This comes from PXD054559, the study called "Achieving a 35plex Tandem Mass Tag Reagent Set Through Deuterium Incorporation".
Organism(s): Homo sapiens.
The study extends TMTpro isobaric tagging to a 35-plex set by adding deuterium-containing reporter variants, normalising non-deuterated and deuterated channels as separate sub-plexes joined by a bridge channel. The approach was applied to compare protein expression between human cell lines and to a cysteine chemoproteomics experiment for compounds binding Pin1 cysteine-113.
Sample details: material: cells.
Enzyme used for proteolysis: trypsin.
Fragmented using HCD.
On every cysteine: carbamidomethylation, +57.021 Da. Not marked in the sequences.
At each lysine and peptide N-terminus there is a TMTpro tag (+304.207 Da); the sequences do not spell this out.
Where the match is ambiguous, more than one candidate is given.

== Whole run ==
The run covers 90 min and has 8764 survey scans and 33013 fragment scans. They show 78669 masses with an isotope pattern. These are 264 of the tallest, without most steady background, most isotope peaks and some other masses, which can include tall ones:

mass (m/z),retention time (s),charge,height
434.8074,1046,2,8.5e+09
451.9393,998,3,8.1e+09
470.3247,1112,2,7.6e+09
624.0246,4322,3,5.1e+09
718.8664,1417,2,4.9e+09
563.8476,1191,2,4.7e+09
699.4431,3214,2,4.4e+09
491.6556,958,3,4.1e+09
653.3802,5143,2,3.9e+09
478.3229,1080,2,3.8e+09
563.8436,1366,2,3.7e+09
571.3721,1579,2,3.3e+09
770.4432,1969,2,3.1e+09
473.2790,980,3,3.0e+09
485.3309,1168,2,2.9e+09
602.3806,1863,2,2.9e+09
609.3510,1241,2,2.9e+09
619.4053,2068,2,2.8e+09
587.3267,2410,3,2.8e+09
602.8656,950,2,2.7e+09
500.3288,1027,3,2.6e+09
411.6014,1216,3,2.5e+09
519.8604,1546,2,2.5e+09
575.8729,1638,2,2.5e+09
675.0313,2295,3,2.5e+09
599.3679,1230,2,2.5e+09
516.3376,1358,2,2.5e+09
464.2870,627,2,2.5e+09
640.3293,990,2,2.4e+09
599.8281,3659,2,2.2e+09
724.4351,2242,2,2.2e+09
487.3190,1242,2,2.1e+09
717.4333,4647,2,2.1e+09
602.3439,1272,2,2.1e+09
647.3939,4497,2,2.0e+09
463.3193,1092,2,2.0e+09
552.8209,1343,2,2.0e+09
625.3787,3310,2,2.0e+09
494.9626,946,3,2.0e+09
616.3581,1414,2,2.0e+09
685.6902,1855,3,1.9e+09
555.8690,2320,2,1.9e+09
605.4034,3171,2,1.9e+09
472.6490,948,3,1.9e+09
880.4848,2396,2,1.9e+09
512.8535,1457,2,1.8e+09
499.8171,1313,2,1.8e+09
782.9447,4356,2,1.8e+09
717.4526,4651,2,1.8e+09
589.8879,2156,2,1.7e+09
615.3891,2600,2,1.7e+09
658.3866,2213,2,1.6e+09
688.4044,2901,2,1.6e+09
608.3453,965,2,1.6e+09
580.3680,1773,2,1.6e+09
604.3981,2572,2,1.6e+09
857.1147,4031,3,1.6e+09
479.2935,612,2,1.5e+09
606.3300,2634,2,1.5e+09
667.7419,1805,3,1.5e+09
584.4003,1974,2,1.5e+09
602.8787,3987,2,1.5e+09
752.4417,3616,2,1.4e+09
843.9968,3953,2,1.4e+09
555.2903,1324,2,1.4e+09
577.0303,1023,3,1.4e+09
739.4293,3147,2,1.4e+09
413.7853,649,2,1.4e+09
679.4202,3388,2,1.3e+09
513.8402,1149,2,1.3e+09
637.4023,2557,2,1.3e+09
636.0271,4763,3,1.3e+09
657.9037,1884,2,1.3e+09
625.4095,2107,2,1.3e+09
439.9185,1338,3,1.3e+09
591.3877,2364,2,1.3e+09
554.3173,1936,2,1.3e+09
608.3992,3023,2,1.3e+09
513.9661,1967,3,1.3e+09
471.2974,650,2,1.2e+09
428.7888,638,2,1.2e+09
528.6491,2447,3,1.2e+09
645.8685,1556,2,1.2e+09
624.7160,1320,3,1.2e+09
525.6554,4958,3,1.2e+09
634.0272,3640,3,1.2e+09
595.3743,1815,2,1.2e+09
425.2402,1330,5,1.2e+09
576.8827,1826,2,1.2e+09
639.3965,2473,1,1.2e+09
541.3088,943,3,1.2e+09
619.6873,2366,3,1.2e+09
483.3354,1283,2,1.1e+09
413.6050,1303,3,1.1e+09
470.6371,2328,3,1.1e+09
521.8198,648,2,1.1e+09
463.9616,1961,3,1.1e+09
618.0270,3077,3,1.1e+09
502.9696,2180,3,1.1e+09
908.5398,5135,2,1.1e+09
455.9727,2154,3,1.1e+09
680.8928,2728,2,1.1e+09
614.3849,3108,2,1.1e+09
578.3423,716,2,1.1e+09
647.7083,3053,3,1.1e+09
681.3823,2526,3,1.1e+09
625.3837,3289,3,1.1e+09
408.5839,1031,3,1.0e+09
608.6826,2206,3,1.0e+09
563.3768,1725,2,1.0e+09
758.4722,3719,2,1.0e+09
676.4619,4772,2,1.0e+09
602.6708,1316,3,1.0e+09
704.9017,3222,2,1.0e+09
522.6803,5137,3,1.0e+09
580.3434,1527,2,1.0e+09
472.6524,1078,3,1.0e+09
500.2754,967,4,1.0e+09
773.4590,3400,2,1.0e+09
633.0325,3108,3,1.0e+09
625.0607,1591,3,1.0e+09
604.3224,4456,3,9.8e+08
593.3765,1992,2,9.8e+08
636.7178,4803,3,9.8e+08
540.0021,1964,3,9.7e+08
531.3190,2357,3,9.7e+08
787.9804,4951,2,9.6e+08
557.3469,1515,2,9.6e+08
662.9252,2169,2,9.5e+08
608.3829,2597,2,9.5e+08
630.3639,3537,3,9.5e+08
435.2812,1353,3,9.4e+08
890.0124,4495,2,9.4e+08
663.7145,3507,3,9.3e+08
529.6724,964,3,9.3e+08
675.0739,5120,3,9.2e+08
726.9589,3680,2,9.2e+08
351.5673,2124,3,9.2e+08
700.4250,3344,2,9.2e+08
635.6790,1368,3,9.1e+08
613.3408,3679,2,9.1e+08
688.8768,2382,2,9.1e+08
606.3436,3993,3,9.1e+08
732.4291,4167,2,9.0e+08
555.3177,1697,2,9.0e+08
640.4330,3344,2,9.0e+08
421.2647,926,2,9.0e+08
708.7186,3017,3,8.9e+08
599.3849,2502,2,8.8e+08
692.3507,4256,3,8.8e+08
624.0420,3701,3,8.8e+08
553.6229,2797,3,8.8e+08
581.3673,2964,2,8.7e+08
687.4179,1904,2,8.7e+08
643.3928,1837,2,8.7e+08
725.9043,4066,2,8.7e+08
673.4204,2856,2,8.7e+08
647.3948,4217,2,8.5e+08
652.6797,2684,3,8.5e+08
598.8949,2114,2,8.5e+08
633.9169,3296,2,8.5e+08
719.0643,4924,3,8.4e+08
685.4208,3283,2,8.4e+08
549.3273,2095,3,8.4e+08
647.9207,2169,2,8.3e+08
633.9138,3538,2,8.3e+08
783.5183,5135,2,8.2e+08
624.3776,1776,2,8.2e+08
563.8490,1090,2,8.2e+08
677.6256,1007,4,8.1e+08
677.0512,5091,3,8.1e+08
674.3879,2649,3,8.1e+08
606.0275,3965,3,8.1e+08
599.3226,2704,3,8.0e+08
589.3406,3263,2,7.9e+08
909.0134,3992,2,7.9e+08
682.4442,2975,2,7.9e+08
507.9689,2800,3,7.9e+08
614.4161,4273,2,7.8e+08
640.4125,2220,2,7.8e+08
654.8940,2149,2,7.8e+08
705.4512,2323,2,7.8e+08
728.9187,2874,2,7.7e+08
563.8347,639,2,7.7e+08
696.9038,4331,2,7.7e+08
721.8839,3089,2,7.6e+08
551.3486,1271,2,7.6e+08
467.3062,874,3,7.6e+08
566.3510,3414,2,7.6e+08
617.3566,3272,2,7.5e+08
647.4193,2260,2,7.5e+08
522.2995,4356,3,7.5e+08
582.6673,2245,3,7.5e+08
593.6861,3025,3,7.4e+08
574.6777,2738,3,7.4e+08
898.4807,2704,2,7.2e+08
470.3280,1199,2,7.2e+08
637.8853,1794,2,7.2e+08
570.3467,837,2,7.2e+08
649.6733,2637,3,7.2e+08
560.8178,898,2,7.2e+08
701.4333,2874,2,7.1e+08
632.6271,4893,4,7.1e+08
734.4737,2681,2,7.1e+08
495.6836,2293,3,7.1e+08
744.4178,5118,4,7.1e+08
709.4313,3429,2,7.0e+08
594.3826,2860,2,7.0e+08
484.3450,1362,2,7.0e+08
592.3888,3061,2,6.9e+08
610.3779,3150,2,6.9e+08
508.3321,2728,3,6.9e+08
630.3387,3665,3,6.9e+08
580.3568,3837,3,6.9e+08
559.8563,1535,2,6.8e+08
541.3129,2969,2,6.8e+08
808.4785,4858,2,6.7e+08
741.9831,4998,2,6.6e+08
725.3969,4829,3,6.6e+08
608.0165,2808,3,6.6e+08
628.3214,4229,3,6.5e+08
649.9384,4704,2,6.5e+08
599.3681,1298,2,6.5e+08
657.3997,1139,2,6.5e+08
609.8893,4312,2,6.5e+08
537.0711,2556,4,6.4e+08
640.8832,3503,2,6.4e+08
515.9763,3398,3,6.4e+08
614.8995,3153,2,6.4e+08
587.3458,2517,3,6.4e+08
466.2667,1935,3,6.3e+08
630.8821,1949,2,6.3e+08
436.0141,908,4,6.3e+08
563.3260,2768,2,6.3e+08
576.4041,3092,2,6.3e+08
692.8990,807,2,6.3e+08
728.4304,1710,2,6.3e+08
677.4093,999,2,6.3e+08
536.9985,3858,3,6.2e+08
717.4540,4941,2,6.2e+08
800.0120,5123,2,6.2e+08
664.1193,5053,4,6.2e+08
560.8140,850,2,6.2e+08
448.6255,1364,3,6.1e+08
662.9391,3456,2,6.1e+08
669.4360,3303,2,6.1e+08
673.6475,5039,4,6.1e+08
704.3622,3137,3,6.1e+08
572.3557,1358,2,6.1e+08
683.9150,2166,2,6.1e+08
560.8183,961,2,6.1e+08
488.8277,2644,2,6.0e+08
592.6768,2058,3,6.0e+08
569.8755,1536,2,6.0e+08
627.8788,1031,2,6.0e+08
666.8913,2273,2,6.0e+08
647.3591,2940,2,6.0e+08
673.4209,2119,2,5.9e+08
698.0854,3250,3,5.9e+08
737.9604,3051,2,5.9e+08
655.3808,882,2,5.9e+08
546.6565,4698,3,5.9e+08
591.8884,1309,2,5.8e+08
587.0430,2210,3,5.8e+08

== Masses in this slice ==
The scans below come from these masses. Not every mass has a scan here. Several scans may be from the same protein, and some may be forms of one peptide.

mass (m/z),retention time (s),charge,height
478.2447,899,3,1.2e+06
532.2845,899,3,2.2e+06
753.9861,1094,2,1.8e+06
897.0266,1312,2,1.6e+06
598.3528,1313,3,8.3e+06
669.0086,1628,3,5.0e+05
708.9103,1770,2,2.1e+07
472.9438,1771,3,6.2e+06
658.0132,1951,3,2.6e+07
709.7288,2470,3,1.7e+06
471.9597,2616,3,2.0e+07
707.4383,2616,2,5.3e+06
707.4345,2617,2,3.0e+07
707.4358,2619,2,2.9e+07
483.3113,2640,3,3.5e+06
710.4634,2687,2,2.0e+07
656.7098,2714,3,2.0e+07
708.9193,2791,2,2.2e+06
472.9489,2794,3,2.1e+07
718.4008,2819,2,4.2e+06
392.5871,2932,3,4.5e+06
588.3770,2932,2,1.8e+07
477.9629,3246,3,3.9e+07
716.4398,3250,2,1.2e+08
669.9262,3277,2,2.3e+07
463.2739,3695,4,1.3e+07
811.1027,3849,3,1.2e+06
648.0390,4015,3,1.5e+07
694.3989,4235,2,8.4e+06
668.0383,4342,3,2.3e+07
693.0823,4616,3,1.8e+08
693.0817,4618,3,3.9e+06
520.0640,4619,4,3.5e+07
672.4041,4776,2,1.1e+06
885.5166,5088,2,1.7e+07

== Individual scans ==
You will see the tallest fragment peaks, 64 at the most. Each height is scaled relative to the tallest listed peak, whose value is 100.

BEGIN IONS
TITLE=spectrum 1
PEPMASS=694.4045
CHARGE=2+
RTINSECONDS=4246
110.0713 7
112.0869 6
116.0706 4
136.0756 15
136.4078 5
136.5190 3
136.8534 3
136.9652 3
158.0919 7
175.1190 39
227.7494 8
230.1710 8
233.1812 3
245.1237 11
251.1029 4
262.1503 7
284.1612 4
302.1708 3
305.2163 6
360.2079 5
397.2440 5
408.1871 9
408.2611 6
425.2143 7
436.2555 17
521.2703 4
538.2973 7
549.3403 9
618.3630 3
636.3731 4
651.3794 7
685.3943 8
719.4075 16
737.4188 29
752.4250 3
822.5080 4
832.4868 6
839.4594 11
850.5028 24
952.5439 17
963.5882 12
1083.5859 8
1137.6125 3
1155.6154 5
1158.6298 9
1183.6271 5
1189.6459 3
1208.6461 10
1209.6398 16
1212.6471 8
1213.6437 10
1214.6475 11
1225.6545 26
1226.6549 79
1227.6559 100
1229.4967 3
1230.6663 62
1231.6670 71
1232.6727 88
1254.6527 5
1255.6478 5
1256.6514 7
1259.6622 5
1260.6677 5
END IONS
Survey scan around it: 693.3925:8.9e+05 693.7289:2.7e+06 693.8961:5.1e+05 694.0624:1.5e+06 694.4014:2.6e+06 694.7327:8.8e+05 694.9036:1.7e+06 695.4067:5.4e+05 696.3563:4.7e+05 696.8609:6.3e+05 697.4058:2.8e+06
Possible sequences: {"MLSTILYSR": "99%"}
From: Proteasome subunit beta type-1 (PSMB1, P20618)
Assigned peaks: imm. R-NH3 (112.0869), imm. Y (136.0756), y1-NH3 (158.0919), y1 (175.1190), y2-NH3 (245.1237), y2 (262.1503), LST-H2O internal (284.1612), LST internal (302.1708), tag ion (305.2163), y3-NH3 (408.1871), a1 (408.2611), y3 (425.2143), b1 (436.2555), y4-NH3 (521.2703), y4 (538.2973), b2 (549.3403), b3-H2O (618.3630), b3 (636.3731), y5 (651.3794), prec-H2O 2+ (685.3943), b4-H2O (719.4075), b4 (737.4188), y6 (752.4250), a5 (822.5080), b5-H2O (832.4868), y7 (839.4594), b5 (850.5028), y8 (952.5439), b6 (963.5882)

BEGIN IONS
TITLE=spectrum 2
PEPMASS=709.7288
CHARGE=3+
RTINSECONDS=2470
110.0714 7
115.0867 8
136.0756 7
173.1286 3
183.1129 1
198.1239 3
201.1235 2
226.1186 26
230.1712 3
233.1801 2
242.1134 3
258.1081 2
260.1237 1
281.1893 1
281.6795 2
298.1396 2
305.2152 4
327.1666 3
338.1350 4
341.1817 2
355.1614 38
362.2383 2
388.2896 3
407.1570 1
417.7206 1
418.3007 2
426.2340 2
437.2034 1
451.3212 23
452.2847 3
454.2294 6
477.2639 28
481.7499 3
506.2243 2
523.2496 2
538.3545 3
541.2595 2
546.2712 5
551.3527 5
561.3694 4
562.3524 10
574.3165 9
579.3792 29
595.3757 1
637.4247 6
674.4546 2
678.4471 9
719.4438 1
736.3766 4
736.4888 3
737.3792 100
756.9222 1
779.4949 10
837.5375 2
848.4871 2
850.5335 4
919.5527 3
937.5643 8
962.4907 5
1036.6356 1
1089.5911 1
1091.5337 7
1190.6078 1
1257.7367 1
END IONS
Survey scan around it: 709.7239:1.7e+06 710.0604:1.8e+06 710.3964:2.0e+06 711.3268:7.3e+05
Possible sequences: {"GDPYPQEVSATVQK": "99%"}
From: Ferrochelatase, mitochondrial (FECH, P22830)
Assigned peaks: imm. Y (136.0756), TV-CO internal (173.1286), TV-H2O internal (183.1129), PQ-CO internal (198.1239), TV internal (201.1235), PQ internal (226.1186), SAT-H2O internal (242.1134), QE internal (258.1081), SAT internal (260.1237), y2-NH3 2+ (281.6795), tag ion (305.2152), PQE internal (355.1614), b1 (362.2383), y1 (451.3212), PQEV internal (454.2294), b2 (477.2639), PQEVS internal (541.2595), y2-H2O (561.3694), y2-NH3 (562.3524), b3 (574.3165), y2 (579.3792), y3 (678.4471), b4 (737.3792), y4 (779.4949), y5 (850.5335), y6-H2O (919.5527), y6 (937.5643), b6 (962.4907), y7 (1036.6356), b7 (1091.5337), b8 (1190.6078)

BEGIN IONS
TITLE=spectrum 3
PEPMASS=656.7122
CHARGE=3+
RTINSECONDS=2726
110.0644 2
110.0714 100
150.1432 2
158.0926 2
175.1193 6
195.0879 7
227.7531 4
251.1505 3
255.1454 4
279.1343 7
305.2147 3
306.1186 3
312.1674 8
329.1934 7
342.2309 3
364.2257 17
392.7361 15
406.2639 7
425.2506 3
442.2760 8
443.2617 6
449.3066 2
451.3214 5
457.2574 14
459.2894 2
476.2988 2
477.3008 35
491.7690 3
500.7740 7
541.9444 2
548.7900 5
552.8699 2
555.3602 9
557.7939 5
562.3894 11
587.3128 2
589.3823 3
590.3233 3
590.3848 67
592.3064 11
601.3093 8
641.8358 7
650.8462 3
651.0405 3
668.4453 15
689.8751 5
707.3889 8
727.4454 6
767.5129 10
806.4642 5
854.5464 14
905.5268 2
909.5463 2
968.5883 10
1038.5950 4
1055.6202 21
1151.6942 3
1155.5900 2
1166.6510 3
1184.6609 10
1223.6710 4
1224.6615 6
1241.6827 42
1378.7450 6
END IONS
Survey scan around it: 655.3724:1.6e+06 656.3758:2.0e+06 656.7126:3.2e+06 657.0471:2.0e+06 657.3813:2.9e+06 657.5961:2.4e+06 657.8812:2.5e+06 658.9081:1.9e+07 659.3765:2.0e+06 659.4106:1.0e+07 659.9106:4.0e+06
Possible sequences: {"TALHGESNSVLIIGPR": "99%"}
From: Origin recognition complex subunit 4 (ORC4, O43929)
Assigned peaks: imm. H (110.0714), y1-NH3 (158.0926), y1 (175.1193), HG internal (195.0879), LH internal (251.1505), y2-NH3 (255.1454), tag ion (305.2147), y3-NH3 (312.1674), y3 (329.1934), b4 2+ (364.2257), b5 2+ (392.7361), b1 (406.2639), y4-NH3 (425.2506), y4 (442.2760), a2 (449.3066), b6 2+ (457.2574), b2-H2O (459.2894), b2 (477.3008), b7-H2O 2+ (491.7690), b7 2+ (500.7740), b8-H2O 2+ (548.7900), y5 (555.3602), b8 2+ (557.7939), a3 (562.3894), b3 (590.3848), b9-H2O 2+ (592.3064), b9 2+ (601.3093), b10-H2O 2+ (641.8358), b10 2+ (650.8462), prec-NH3 3+ (651.0405), y6 (668.4453), y13 2+ (689.8751), b11 2+ (707.3889), b4 (727.4454), y7 (767.5129), y8 (854.5464), y9 (968.5883), y10-NH3 (1038.5950), y10 (1055.6202), y11-H2O (1166.6510), y11 (1184.6609), y12-H2O (1223.6710), y12-NH3 (1224.6615), y12 (1241.6827), y13 (1378.7450)

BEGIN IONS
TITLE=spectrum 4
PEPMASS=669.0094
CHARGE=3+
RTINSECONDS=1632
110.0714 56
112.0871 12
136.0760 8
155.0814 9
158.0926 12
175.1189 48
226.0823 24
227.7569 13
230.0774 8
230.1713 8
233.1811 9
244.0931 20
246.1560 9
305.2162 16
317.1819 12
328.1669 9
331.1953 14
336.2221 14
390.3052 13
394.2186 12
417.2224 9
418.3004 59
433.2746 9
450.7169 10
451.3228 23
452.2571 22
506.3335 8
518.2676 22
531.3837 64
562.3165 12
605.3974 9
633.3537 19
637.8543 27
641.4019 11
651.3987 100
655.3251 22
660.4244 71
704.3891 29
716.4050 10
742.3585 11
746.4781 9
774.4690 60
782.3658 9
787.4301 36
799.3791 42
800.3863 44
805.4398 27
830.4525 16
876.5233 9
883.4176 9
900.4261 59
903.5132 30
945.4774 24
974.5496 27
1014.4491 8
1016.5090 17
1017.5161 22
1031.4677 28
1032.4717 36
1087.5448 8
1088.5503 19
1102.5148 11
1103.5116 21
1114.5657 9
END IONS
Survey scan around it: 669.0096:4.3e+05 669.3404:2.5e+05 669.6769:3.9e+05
Possible sequences: {"LLENEAMTGSHTQNR": "99%"}
From: Leishmanolysin-like peptidase (LMLN, Q96KR4)
Assigned peaks: imm. H (110.0714), imm. R-NH3 (112.0871), y1-NH3 (158.0926), y1 (175.1189), EN-H2O internal (226.0823), EN internal (244.0931), tag ion (305.2162), y5 2+ (328.1669), a1 (390.3052), y3 (417.2224), b1 (418.3004), y8 2+ (450.7169), y4 (518.2676), b2 (531.3837), y5 (655.3251), b3 (660.4244), y6 (742.3585), b4 (774.4690), y7 (799.3791), y8 (900.4261), b5 (903.5132), b6 (974.5496), y9-NH3 (1014.4491), y9 (1031.4677), y9 13C (1032.4717), b7-NH3 (1088.5503), y10 (1102.5148)

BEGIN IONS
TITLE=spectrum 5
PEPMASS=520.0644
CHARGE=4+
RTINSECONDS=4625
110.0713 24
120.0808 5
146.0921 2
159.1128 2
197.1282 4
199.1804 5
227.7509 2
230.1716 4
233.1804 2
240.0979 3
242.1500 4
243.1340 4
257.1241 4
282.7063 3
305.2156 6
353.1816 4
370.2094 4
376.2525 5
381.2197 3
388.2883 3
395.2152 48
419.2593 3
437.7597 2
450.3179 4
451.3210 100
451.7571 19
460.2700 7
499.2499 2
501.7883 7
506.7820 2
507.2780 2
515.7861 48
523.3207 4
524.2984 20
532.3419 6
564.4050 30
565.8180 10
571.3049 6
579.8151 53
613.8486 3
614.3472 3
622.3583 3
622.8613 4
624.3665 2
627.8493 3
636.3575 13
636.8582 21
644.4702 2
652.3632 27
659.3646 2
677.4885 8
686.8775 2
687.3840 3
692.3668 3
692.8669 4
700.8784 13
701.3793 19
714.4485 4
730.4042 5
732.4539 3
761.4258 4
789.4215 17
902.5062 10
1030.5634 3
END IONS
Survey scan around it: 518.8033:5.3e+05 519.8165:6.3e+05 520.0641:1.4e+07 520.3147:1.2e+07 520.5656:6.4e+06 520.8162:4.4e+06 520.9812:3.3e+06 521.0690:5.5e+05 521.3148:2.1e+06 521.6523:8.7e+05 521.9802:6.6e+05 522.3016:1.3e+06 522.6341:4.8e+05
Possible sequences: {"AFEHLQQLELIK": "99%"}
From: Origin recognition complex subunit 4 (ORC4, O43929)
Assigned peaks: imm. H (110.0713), imm. F (120.0808), LQ internal (242.1500), LE internal (243.1340), QQ internal (257.1241), y2 2+ (282.7063), tag ion (305.2156), LQQ internal (370.2094), b1 (376.2525), b4 2+ (395.2152), y1 (451.3210), b5 2+ (451.7571), QQLE internal (499.2499), b6-H2O 2+ (506.7820), b6-NH3 2+ (507.2780), b6 2+ (515.7861), b2 (523.3207), y2 (564.4050), b7-NH3 2+ (571.3049), b7 2+ (579.8151), a3 (624.3665), b8-NH3 2+ (627.8493), b8 2+ (636.3575), b8 2+ 13C (636.8582), b3 (652.3632), y3 (677.4885), b9-NH3 2+ (692.3668), b9-NH3 2+ 13C (692.8669), b9 2+ (700.8784), b9 2+ 13C (701.3793), a4 (761.4258), b4 (789.4215), b5 (902.5062), b6 (1030.5634)

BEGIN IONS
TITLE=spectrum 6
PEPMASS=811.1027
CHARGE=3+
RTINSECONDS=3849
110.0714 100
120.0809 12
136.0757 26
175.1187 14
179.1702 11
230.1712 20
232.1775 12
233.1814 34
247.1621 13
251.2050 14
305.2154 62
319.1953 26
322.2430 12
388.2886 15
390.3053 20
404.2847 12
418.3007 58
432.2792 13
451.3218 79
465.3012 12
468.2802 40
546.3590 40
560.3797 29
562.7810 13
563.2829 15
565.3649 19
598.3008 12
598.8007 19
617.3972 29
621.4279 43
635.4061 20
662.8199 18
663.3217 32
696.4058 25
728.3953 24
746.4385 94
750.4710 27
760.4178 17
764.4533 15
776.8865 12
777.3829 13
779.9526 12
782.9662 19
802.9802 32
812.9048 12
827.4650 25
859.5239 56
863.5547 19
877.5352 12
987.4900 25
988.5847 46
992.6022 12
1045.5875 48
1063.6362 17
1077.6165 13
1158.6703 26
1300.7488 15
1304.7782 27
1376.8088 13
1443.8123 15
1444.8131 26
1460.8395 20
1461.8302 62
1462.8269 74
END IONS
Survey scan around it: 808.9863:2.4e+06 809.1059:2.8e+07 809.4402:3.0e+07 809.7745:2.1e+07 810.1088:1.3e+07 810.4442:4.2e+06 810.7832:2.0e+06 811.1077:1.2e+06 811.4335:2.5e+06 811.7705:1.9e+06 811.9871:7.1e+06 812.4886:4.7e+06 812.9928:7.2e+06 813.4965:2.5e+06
Possible sequences: {"YPYVCHAELNAIMNK": "90%"}
From: Deoxycytidylate deaminase (DCTD, P32321)
Assigned peaks: imm. H (110.0714), imm. Y (136.0757), tag ion (305.2154), y1 (451.3218), b1 (468.2802), b6 2+ (562.7810), b6 2+ 13C (563.2829), y2 (565.3649), b7 2+ (598.3008), b8 2+ (662.8199), y3 (696.4058), b3 (728.3953), b4 (827.4650), b5 (987.4900)

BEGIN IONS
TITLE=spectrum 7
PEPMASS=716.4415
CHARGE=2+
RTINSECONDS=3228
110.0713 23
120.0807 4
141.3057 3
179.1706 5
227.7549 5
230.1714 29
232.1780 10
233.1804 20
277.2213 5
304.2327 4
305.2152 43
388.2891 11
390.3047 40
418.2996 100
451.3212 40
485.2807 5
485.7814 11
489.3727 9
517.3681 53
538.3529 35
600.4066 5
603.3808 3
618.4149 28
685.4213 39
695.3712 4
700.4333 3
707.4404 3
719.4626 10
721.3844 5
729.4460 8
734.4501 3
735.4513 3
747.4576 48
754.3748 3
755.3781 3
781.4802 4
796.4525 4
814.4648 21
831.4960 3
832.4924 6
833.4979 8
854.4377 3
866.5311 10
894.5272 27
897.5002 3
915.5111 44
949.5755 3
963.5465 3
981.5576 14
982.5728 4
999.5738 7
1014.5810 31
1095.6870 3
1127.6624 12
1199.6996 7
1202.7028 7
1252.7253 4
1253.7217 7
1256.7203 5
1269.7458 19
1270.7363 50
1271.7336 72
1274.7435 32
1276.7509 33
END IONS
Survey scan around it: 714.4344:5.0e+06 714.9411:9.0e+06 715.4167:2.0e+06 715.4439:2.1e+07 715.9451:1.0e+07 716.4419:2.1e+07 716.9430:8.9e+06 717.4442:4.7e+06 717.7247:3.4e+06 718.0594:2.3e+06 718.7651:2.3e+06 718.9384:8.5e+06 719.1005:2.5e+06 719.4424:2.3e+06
Possible sequences: {"LVTEFSK": "99%"}
From: RNA-binding protein NOB1 (NOB1, Q9ULX3)
Assigned peaks: imm. F (120.0807), tag ion (305.2152), a1 (390.3047), b1 (418.2996), y1 (451.3212), a2 (489.3727), b2 (517.3681), y2 (538.3529), b3-H2O (600.4066), b3 (618.4149), y3 (685.4213), prec-H2O 2+ (707.4404), a4 (719.4626), b4-H2O (729.4460), b4 (747.4576), y4-H2O (796.4525), y4 (814.4648), a5 (866.5311), b5 (894.5272), y5-H2O (897.5002), y5 (915.5111), b6-H2O (963.5465), b6 (981.5576), y6 (1014.5810)

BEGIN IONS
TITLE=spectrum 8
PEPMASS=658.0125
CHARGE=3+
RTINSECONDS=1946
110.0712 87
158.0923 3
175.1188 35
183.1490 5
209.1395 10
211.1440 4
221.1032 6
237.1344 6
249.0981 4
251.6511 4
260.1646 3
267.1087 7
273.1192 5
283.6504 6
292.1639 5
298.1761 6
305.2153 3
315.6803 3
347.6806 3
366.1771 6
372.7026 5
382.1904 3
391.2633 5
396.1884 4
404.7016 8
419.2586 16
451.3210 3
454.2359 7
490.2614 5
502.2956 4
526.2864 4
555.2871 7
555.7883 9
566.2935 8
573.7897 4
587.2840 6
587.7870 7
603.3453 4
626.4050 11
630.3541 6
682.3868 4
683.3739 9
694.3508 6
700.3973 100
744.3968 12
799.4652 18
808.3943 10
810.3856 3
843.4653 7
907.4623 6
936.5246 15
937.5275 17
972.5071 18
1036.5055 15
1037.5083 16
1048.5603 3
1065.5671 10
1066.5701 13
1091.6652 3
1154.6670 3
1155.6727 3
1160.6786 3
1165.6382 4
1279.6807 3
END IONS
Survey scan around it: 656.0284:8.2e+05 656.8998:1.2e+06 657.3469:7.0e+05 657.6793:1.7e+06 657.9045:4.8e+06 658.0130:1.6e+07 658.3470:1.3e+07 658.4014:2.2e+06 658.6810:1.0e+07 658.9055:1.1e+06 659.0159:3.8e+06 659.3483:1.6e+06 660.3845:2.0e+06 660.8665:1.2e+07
Possible sequences: {"NM[+15.9949]QNVEHVPLSLDR": "99%"}
From: Proteasome subunit beta type-1 (PSMB1, P20618)
Assigned peaks: imm. H (110.0712), y1-NH3 (158.0923), y1 (175.1188), PL-CO internal (183.1490), HV-CO internal (209.1395), PL internal (211.1440), HV internal (237.1344), EH-H2O internal (249.0981), EH internal (267.1087), y2-NH3 (273.1192), PLS internal (298.1761), tag ion (305.2153), VEH internal (366.1771), a1 (391.2633), b1 (419.2586), y4 (490.2614), b2-CH4SO (502.2956), PLSLD internal (526.2864), b2 (566.2935), b7 2+ (587.2840), b7 2+ 13C (587.7870), y5 (603.3453), b3-CH4SO (630.3541), y6-H2O (682.3868), y6-NH3 (683.3739), b3 (694.3508), y6 (700.3973), b4-CH4SO (744.3968), y7 (799.4652), b4 (808.3943), b5-CH4SO (843.4653), b5 (907.4623), y8 (936.5246), y8 13C (937.5275), b6-CH4SO (972.5071), b6 (1036.5055), b6 13C (1037.5083), y9 (1065.5671), y9 13C (1066.5701)

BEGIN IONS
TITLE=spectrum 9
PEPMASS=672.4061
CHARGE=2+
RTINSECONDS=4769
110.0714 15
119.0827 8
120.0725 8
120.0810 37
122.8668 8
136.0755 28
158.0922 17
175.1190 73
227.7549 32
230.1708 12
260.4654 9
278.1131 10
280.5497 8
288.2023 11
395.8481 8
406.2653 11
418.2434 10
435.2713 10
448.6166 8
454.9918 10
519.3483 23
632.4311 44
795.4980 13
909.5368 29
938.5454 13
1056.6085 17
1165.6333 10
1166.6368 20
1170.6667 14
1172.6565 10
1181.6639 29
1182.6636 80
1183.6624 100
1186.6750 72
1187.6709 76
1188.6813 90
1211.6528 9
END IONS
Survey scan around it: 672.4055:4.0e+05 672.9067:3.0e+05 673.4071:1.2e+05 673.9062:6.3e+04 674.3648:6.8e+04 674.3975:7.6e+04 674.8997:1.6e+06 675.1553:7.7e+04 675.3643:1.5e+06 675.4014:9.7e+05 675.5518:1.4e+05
Possible sequences: {"TLLYNFIR": "99%"}
From: Dymeclin (DYM, Q7RTS9)
Assigned peaks: imm. F (120.0810), imm. Y (136.0755), y1-NH3 (158.0922), y1 (175.1190), y2 (288.2023), b1 (406.2653), y3-NH3 (418.2434), y3 (435.2713), b2 (519.3483), b3 (632.4311), b4 (795.4980), b5 (909.5368), y7 (938.5454), b6 (1056.6085)

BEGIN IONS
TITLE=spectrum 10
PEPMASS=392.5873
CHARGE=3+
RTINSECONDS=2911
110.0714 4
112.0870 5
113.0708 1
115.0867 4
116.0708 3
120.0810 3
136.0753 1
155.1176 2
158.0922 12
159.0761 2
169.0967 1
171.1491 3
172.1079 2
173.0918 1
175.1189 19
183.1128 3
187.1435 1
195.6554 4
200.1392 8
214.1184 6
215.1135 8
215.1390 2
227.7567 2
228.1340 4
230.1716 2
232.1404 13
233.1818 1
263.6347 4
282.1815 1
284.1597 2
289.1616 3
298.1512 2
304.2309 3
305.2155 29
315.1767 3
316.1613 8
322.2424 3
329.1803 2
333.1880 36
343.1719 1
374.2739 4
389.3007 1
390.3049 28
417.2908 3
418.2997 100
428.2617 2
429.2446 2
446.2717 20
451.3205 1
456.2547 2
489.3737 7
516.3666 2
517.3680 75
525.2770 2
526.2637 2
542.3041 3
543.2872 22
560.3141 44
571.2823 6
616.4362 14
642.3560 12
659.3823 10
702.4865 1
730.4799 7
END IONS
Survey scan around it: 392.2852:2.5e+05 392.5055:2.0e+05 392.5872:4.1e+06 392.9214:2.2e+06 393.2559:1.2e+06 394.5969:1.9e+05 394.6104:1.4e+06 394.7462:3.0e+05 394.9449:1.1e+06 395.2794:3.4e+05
Possible sequences: {"IVVNLTGR": "99%"}
From: Small ribosomal subunit protein uS8 (RPS15A, P62244)
Assigned peaks: imm. R-NH3 (112.0870), y1-NH3 (158.0922), TG internal (159.0761), y1 (175.1189), LT-CO internal (187.1435), NL-CO internal (200.1392), VN internal (214.1184), y2-NH3 (215.1135), LT internal (215.1390), NL internal (228.1340), y2 (232.1404), tag ion (305.2155), y3-H2O (315.1767), y3-NH3 (316.1613), NLT internal (329.1803), y3 (333.1880), a1 (390.3049), b1 (418.2997), y4-H2O (428.2617), y4-NH3 (429.2446), y4 (446.2717), a2 (489.3737), b2 (517.3680), y5-H2O (542.3041), y5-NH3 (543.2872), y5 (560.3141), b3 (616.4362), y6-NH3 (642.3560), y6 (659.3823), a4 (702.4865), b4 (730.4799)

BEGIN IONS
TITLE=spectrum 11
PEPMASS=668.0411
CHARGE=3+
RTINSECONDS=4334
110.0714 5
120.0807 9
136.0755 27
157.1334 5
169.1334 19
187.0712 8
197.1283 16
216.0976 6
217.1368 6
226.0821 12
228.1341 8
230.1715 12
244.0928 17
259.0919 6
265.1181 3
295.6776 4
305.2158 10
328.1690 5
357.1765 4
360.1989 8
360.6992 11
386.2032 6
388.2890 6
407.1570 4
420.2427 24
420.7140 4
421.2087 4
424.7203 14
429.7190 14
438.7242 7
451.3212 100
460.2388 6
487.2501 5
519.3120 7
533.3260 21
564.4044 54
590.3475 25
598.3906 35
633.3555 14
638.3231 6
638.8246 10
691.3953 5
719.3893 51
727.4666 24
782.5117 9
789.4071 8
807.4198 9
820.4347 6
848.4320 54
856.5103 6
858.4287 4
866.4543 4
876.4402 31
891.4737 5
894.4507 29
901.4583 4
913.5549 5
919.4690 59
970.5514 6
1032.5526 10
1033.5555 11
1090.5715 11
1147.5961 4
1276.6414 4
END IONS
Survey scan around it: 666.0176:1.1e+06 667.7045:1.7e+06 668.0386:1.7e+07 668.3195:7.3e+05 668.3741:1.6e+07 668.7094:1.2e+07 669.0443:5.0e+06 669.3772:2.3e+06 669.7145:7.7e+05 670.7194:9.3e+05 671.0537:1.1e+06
Possible sequences: {"DLGEEALNEYLK": "99%"}
From: Mitochondrial 10-formyltetrahydrofolate dehydrogenase (ALDH1L2, Q3SY69)
Assigned peaks: imm. Y (136.0755), GE internal (187.0712), NE-CO internal (216.0976), NE-H2O internal (226.0821), LN internal (228.1341), NE internal (244.0928), EE internal (259.0919), tag ion (305.2158), LNE internal (357.1765), NEY internal (407.1570), b1 (420.2427), y1 (451.3212), b2 (533.3260), y2 (564.4044), b3 (590.3475), y8-H2O 2+ (633.3555), a4 (691.3953), b4 (719.3893), y3 (727.4666), a5 (820.4347), b5 (848.4320), y4 (856.5103), a6 (891.4737), b6-H2O (901.4583), b6 (919.4690), y5 (970.5514), b7 (1032.5526), b7 13C (1033.5555)

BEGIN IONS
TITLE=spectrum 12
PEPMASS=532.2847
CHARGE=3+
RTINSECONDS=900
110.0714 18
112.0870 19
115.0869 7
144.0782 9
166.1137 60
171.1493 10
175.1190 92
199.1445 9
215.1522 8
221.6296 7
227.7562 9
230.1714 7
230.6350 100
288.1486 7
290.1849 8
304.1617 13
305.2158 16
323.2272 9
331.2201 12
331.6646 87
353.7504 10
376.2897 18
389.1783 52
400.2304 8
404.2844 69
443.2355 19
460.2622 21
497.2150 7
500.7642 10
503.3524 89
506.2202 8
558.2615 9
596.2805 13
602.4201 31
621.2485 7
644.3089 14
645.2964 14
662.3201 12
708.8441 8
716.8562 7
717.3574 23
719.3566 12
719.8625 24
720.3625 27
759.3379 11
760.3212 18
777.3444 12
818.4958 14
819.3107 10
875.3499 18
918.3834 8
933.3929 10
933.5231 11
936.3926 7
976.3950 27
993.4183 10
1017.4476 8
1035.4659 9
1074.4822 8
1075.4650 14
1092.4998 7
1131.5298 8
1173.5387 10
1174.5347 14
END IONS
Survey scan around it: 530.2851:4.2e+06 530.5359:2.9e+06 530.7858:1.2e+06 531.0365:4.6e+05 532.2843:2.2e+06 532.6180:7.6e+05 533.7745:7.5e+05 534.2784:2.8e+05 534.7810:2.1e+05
Possible sequences: {"VVVTDDSDERR": "99%"}
From: Myb-binding protein 1A (MYBBP1A, Q9BQG0)
Assigned peaks: imm. R-NH3 (112.0870), y2 2+ (166.1137), VV-CO internal (171.1493), y1 (175.1190), VV internal (199.1445), y3-H2O 2+ (221.6296), y3 2+ (230.6350), y4 2+ (288.1486), tag ion (305.2158), y2 (331.2201), y5 2+ (331.6646), a1 (376.2897), y6 2+ (389.1783), b1 (404.2844), y3-NH3 (443.2355), y3 (460.2622), y8 2+ (497.2150), b2 (503.3524), y4-NH3 (558.2615), y10 2+ (596.2805), b3 (602.4201), y5-H2O (644.3089), y5-NH3 (645.2964), y5 (662.3201), y6-H2O (759.3379), y6-NH3 (760.3212), y6 (777.3444), b5 (818.4958), y7-NH3 (875.3499), b6 (933.5231), y8-NH3 (976.3950), y8 (993.4183), y9-H2O (1074.4822), y9-NH3 (1075.4650), y9 (1092.4998), y10-H2O (1173.5387), y10-NH3 (1174.5347)

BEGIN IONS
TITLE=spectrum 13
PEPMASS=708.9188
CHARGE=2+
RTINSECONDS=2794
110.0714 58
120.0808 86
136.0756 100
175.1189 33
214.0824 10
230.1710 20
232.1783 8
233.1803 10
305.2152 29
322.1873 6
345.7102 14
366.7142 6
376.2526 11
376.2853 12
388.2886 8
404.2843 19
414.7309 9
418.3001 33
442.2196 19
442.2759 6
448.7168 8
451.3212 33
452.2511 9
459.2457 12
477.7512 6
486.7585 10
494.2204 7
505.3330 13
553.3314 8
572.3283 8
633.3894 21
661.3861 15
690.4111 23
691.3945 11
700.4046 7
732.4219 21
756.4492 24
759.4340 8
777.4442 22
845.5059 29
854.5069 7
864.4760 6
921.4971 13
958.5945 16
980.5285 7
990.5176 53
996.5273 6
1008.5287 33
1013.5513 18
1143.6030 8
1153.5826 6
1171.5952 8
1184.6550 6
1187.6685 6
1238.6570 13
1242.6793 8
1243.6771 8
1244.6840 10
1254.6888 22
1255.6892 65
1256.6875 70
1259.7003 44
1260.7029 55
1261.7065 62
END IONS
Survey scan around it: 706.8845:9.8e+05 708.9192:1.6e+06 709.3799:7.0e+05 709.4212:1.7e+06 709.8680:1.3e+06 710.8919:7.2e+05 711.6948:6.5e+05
Possible sequences: {"VQEAIIHFR": "99%"}
From: Anaphase-promoting complex subunit 7 (ANAPC7, Q9UJX3)
Assigned peaks: imm. H (110.0714), imm. F (120.0808), y1 (175.1189), tag ion (305.2152), y2 (322.1873), a1 (376.2853), b1 (404.2843), y3-NH3 (442.2196), y3 (459.2457), y4 (572.3283), a3 (633.3894), b3 (661.3861), prec-NH3 2+ (700.4046), b4 (732.4219), y6 (756.4492), b5 (845.5059), b6 (958.5945), y8-NH3 (996.5273), y8 (1013.5513)

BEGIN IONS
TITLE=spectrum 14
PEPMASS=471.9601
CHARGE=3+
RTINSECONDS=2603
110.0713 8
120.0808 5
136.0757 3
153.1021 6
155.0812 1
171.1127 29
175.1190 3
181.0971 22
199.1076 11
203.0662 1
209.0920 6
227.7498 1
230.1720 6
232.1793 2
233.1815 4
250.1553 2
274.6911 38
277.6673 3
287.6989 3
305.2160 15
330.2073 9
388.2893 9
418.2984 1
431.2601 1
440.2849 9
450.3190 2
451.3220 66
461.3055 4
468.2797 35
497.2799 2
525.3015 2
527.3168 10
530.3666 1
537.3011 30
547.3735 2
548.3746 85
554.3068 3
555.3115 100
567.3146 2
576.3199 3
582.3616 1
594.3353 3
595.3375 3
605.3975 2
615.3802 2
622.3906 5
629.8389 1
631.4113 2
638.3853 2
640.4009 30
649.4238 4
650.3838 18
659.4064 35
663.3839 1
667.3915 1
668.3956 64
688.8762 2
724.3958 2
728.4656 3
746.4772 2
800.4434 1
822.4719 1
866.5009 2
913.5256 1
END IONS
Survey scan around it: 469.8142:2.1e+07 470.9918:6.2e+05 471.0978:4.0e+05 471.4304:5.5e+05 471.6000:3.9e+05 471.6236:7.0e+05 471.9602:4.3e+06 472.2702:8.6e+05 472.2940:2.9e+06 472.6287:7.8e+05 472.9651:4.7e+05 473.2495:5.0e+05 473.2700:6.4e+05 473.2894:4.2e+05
Possible sequences: {"YSLPTPK": "99%"}
From: RNA-binding protein NOB1 (NOB1, Q9ULX3)
Assigned peaks: imm. Y (136.0757), PT-CO internal (171.1127), PT-H2O internal (181.0971), PT internal (199.1076), y2 2+ (274.6911), tag ion (305.2160), a1 (440.2849), y1 (451.3220), b1 (468.2797), a2 (527.3168), y2-H2O (530.3666), b2-H2O (537.3011), y2 (548.3746), b2 (555.3115), y3-H2O (631.4113), a3 (640.4009), y3 (649.4238), b3-H2O (650.3838), b3 (668.3956), y4-H2O (728.4656), y4 (746.4772), b5 (866.5009)

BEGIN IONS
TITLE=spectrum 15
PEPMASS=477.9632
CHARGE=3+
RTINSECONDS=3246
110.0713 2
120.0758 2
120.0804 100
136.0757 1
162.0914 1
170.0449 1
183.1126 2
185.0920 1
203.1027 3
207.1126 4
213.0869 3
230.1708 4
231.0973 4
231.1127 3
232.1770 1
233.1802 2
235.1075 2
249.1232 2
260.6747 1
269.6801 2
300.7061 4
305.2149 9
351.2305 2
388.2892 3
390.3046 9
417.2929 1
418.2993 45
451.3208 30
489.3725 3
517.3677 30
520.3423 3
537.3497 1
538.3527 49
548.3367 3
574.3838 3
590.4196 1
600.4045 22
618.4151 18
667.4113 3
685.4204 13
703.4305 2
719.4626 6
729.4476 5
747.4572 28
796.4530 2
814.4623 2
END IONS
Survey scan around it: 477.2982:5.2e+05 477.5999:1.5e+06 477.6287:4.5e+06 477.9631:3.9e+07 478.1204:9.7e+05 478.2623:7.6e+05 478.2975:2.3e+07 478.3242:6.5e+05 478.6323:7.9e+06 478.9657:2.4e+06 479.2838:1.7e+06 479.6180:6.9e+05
Same neutral mass as scan 7, in a different charge state and at about the same time. The peaks in common include that scan's b1, b2, b3, b4, y1, y2, y3 and y4.
Possible sequences: {"LVTEFSK": "99%"}
From: RNA-binding protein NOB1 (NOB1, Q9ULX3)
Assigned peaks: imm. F (120.0804), TE-CO internal (203.1027), FS-CO internal (207.1126), TE-H2O internal (213.0869), TE internal (231.0973), FS internal (235.1075), y2-H2O 2+ (260.6747), y2 2+ (269.6801), tag ion (305.2149), a1 (390.3046), b1 (418.2993), y1 (451.3208), a2 (489.3725), b2 (517.3677), y2-H2O (520.3423), y2 (538.3527), a3 (590.4196), b3-H2O (600.4045), b3 (618.4151), y3-H2O (667.4113), y3 (685.4204), a4 (719.4626), b4-H2O (729.4476), b4 (747.4572), y4-H2O (796.4530), y4 (814.4623)

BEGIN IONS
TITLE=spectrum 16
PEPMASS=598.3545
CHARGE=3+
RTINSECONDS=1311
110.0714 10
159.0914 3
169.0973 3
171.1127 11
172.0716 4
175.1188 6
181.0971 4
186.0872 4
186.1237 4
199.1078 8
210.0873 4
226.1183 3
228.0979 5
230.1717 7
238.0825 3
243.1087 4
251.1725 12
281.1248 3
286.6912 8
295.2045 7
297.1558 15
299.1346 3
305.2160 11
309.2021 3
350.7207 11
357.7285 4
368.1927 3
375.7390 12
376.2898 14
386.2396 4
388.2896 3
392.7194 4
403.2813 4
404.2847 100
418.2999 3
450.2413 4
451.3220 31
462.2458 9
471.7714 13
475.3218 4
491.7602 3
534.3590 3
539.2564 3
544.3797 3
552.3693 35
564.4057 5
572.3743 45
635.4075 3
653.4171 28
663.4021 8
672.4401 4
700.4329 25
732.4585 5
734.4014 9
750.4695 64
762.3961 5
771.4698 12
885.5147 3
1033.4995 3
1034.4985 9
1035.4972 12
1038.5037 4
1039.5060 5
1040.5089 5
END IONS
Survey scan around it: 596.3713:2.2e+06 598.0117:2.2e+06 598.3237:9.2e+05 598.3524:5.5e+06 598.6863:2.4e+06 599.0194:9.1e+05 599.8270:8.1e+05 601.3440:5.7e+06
Possible sequences: {"VPAQANGTPTTK": "99%"}
From: Myb-binding protein 1A (MYBBP1A, Q9BQG0)
Assigned peaks: PA internal (169.0973), TP-CO internal (171.1127), NG internal (172.0716), TP-H2O internal (181.0971), AN internal (186.0872), TP internal (199.1078), ANG internal (243.1087), PAQ internal (297.1558), tag ion (305.2160), PAQA internal (368.1927), y4 2+ (375.7390), a1 (376.2898), b1 (404.2847), y1 (451.3220), y2-H2O (534.3590), PAQANG internal (539.2564), a3 (544.3797), y2 (552.3693), b3 (572.3743), y3-H2O (635.4075), y3 (653.4171), a4 (672.4401), b4 (700.4329), y4-H2O (732.4585), y4 (750.4695), b5 (771.4698), b6 (885.5147)

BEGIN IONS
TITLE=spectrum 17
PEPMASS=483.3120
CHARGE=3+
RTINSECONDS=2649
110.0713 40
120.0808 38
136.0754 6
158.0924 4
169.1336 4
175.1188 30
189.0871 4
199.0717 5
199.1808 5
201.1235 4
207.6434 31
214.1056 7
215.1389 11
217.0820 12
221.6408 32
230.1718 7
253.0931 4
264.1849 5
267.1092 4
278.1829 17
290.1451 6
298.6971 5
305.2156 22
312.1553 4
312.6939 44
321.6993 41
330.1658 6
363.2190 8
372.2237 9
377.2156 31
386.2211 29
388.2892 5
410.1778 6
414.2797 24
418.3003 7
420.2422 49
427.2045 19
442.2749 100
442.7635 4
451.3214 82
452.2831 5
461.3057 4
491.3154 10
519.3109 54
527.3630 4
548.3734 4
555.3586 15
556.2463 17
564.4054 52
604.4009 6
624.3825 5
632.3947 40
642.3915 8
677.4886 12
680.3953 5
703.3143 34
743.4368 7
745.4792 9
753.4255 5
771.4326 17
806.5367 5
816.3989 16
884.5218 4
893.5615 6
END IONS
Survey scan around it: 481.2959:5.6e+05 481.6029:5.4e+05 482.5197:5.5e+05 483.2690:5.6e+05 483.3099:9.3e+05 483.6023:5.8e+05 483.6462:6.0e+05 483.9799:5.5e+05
Possible sequences: {"HLSELLK": "98%"}
From: Origin recognition complex subunit 4 (ORC4, O43929) (or a close relative)
Assigned peaks: imm. H (110.0713), SE-CO internal (189.0871), SE-H2O internal (199.0717), LS internal (201.1235), SE internal (217.0820), b1 2+ (221.6408), b2 2+ (278.1829), tag ion (305.2156), LSE-H2O internal (312.1553), b3-H2O 2+ (312.6939), b3 2+ (321.6993), LSE internal (330.1658), b4-H2O 2+ (377.2156), b4 2+ (386.2211), a1 (414.2797), b1 (442.2749), b5 2+ (442.7635), y1 (451.3214), a2 (527.3630), b2 (555.3586), y2 (564.4054), b3-H2O (624.3825), b3 (642.3915), y3 (677.4886), a4 (743.4368), b4-H2O (753.4255), b4 (771.4326), y4 (806.5367), b5 (884.5218), y5 (893.5615)

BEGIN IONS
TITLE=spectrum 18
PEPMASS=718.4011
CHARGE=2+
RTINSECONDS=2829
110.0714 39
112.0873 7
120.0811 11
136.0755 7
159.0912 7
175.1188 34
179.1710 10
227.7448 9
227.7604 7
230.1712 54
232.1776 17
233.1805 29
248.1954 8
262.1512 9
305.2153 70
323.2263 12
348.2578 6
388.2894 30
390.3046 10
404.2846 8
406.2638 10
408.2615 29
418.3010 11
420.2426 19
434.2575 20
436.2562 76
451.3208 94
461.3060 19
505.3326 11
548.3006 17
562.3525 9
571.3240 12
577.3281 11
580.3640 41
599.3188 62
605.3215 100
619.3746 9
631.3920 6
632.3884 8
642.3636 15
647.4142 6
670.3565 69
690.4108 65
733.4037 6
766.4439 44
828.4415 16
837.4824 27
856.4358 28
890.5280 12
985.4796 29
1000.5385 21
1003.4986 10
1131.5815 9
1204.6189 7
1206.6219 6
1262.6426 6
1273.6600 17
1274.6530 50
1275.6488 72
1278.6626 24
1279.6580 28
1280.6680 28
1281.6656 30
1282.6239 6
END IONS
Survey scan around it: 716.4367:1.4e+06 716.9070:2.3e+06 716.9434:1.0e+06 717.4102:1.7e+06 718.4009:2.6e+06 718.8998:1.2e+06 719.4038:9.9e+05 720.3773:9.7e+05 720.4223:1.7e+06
Possible sequences: no confident match

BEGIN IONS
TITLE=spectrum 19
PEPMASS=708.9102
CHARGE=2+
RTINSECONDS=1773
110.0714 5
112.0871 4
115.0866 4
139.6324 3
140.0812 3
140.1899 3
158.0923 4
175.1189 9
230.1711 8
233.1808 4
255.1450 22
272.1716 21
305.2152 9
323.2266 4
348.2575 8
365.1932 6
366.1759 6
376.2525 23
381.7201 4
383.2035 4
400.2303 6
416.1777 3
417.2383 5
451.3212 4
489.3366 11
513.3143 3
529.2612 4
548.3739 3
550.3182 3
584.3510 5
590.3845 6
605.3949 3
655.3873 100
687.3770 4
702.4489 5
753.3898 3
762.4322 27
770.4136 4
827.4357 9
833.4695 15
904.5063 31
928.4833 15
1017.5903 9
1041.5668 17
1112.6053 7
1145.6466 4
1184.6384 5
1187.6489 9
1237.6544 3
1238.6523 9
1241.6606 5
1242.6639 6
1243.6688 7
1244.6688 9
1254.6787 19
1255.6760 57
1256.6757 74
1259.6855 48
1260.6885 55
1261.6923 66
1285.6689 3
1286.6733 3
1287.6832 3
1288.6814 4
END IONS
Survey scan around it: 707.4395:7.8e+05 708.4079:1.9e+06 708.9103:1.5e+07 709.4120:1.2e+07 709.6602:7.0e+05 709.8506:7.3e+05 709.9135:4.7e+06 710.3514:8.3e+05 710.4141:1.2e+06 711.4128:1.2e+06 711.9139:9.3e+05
Possible sequences: {"ALTGDAAIQPR": "99%"}
From: Putative GTP-binding protein 6 (GTPBP6, O43824)
Assigned peaks: imm. R-NH3 (112.0871), y1-NH3 (158.0923), y1 (175.1189), y2-NH3 (255.1450), y2 (272.1716), tag ion (305.2152), a1 (348.2575), b1 (376.2525), y3-NH3 (383.2035), y3 (400.2303), b2 (489.3366), y4 (513.3143), y5 (584.3510), b3 (590.3845), y6 (655.3873), y7-NH3 (753.3898), b5 (762.4322), y7 (770.4136), y8 (827.4357), b6 (833.4695), b7 (904.5063), y9 (928.4833), b8 (1017.5903), y10 (1041.5668), b9 (1145.6466)

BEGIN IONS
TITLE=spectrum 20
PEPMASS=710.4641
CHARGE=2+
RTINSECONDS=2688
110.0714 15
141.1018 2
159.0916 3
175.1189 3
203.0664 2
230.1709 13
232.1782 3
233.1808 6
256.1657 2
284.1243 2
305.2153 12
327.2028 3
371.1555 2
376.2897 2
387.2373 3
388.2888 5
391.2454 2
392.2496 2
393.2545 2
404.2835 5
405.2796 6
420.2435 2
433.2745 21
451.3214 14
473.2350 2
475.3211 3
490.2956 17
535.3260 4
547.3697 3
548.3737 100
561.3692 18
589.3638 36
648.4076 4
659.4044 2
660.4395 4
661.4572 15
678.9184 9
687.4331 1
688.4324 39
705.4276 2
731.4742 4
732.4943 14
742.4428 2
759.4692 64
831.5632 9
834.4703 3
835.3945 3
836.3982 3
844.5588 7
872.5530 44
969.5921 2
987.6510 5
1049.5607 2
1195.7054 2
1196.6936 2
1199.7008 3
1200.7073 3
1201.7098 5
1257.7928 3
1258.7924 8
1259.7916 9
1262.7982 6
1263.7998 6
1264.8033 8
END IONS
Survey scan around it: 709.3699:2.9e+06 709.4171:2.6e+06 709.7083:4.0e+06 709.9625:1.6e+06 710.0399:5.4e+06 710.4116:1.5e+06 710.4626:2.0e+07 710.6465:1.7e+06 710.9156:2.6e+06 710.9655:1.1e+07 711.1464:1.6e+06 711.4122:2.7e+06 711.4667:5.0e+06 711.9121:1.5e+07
Possible sequences: {"QGVVALPK": "99%"}
From: Dymeclin (DYM, Q7RTS9)
Assigned peaks: GVV internal (256.1657), tag ion (305.2153), GVVA internal (327.2028), a1 (405.2796), b1 (433.2745), y1 (451.3214), b2 (490.2956), y2 (548.3737), a3 (561.3692), b3 (589.3638), a4 (660.4395), y3 (661.4572), b4 (688.4324), a5 (731.4742), y4 (732.4943), b5-NH3 (742.4428), b5 (759.4692), y5 (831.5632), a6 (844.5588), b6 (872.5530), y7 (987.6510)

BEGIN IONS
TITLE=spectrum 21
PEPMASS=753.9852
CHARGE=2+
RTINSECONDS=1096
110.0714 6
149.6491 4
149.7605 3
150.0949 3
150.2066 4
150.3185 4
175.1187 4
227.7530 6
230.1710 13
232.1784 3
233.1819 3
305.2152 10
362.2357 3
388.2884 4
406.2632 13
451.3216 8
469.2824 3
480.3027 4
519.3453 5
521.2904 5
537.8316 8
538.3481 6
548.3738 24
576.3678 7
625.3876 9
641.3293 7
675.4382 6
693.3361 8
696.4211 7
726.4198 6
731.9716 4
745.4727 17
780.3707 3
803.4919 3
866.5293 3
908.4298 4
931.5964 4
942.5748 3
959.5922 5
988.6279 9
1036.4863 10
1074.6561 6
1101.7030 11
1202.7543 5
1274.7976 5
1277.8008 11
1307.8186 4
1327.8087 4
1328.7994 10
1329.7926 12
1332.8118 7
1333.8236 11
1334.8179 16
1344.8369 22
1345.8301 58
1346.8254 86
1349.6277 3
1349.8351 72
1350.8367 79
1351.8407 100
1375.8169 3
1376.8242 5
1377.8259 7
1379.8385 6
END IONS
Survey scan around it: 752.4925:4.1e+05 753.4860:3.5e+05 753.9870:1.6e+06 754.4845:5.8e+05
Possible sequences: {"TLGVQRPK": "90%"}
From: Myb-binding protein 1A (MYBBP1A, Q9BQG0)
Assigned peaks: tag ion (305.2152), b1 (406.2632), y1 (451.3216), b6 2+ (480.3027), b2 (519.3453), y2 (548.3738), b3 (576.3678), b4 (675.4382), prec-NH3 2+ (745.4727), b5 (803.4919), y5 (931.5964), b6-NH3 (942.5748), b6 (959.5922), y6 (988.6279), y7 (1101.7030)

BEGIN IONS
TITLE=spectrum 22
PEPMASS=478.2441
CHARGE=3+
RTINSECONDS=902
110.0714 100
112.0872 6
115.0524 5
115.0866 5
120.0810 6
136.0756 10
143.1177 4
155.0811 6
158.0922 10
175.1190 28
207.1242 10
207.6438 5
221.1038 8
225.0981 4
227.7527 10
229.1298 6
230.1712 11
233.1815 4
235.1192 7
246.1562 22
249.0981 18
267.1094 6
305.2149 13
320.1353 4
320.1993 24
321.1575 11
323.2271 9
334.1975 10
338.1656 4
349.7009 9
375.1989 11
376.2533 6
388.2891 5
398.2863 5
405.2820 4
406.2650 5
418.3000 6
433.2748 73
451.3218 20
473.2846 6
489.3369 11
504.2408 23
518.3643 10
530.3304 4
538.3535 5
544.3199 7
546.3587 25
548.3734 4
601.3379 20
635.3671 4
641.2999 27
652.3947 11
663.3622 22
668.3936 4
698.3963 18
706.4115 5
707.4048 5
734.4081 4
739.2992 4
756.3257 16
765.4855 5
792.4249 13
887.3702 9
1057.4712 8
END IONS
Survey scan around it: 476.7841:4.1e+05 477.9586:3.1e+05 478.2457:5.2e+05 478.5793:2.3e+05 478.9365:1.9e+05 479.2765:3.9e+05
Possible sequences: {"AGIMDHEEAR": "99%"}
From: Small ribosomal subunit protein uS8 (RPS15A, P62244)
Assigned peaks: imm. H (110.0714), imm. R-NH3 (112.0872), y1-NH3 (158.0922), y1 (175.1190), y2-NH3 (229.1298), y2 (246.1562), HE-H2O internal (249.0981), HE internal (267.1094), tag ion (305.2149), y5 2+ (321.1575), y3 (375.1989), b1 (376.2533), a2 (405.2820), b2 (433.2748), y4 (504.2408), a3 (518.3643), b3 (546.3587), y5 (641.2999), y6-NH3 (739.2992), y6 (756.3257), b5 (792.4249), y7 (887.3702), y9 (1057.4712)

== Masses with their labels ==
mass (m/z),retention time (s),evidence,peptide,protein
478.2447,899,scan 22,AGIMDHEEAR,RPS15A
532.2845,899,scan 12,VVVTDDSDERR,MYBBP1A
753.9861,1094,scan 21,TLGVQRPK,MYBBP1A
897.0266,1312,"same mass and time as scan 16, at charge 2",VPAQANGTPTTK,MYBBP1A
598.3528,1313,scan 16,VPAQANGTPTTK,MYBBP1A
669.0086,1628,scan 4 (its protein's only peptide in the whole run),LLENEAMTGSHTQNR,LMLN (rests on one peptide)
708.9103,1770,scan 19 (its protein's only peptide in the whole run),ALTGDAAIQPR,GTPBP6 (rests on one peptide)
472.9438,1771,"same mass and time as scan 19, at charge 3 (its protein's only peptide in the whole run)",ALTGDAAIQPR,GTPBP6 (rests on one peptide)
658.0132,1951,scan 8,NM[+15.9949]QNVEHVPLSLDR,PSMB1
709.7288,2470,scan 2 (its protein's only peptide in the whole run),GDPYPQEVSATVQK,FECH (rests on one peptide)
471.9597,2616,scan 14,YSLPTPK,NOB1
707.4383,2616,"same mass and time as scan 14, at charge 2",YSLPTPK,NOB1
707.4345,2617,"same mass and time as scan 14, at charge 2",YSLPTPK,NOB1
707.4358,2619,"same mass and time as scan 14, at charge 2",YSLPTPK,NOB1
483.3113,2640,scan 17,HLSELLK,ORC4 (or a close relative)
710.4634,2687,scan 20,QGVVALPK,DYM
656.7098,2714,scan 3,TALHGESNSVLIIGPR,ORC4
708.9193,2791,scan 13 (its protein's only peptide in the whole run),VQEAIIHFR,ANAPC7 (rests on one peptide)
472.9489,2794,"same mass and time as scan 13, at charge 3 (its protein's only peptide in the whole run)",VQEAIIHFR,ANAPC7 (rests on one peptide)
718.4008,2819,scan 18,no label,-
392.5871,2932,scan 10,IVVNLTGR,RPS15A
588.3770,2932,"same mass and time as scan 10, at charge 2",IVVNLTGR,RPS15A
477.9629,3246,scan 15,LVTEFSK,NOB1
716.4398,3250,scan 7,LVTEFSK,NOB1
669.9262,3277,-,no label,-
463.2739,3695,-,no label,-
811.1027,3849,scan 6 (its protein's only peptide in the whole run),YPYVCHAELNAIMNK,DCTD (rests on one peptide)
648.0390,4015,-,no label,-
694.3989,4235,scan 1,MLSTILYSR,PSMB1
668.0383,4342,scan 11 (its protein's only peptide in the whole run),DLGEEALNEYLK,ALDH1L2 (rests on one peptide)
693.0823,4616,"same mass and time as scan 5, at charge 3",AFEHLQQLELIK,ORC4
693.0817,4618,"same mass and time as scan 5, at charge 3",AFEHLQQLELIK,ORC4
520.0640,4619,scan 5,AFEHLQQLELIK,ORC4
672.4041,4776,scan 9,TLLYNFIR,DYM
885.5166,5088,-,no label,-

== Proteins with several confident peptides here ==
- Scans 1 and 8: 2 peptides of Proteasome subunit beta type-1 (PSMB1, P20618). These scans cover residues 119-127 and 185-198 of its 241 residues.
- Scans 3, 5 and 17: 3 peptides of Origin recognition complex subunit 4 (ORC4, O43929). These scans cover residues 46-52, 54-69 and 375-386 of its 436 residues. 1 of the peptides could also come from a close relative.
- Scans 7, 14 and 15: 2 peptides of RNA-binding protein NOB1 (NOB1, Q9ULX3). These scans cover residues 65-71 and 324-330 of its 412 residues.
- Scans 9 and 20: 2 peptides of Dymeclin (DYM, Q7RTS9). These scans cover residues 217-224 and 609-616 of its 669 residues.
- Scans 10 and 22: 2 peptides of Small ribosomal subunit protein uS8 (RPS15A, P62244). These scans cover residues 61-68 and 108-117 of its 130 residues.
- Scans 12, 16 and 21: 3 peptides of Myb-binding protein 1A (MYBBP1A, Q9BQG0). These scans cover residues 705-715, 1141-1148 and 1220-1231 of its 1328 residues.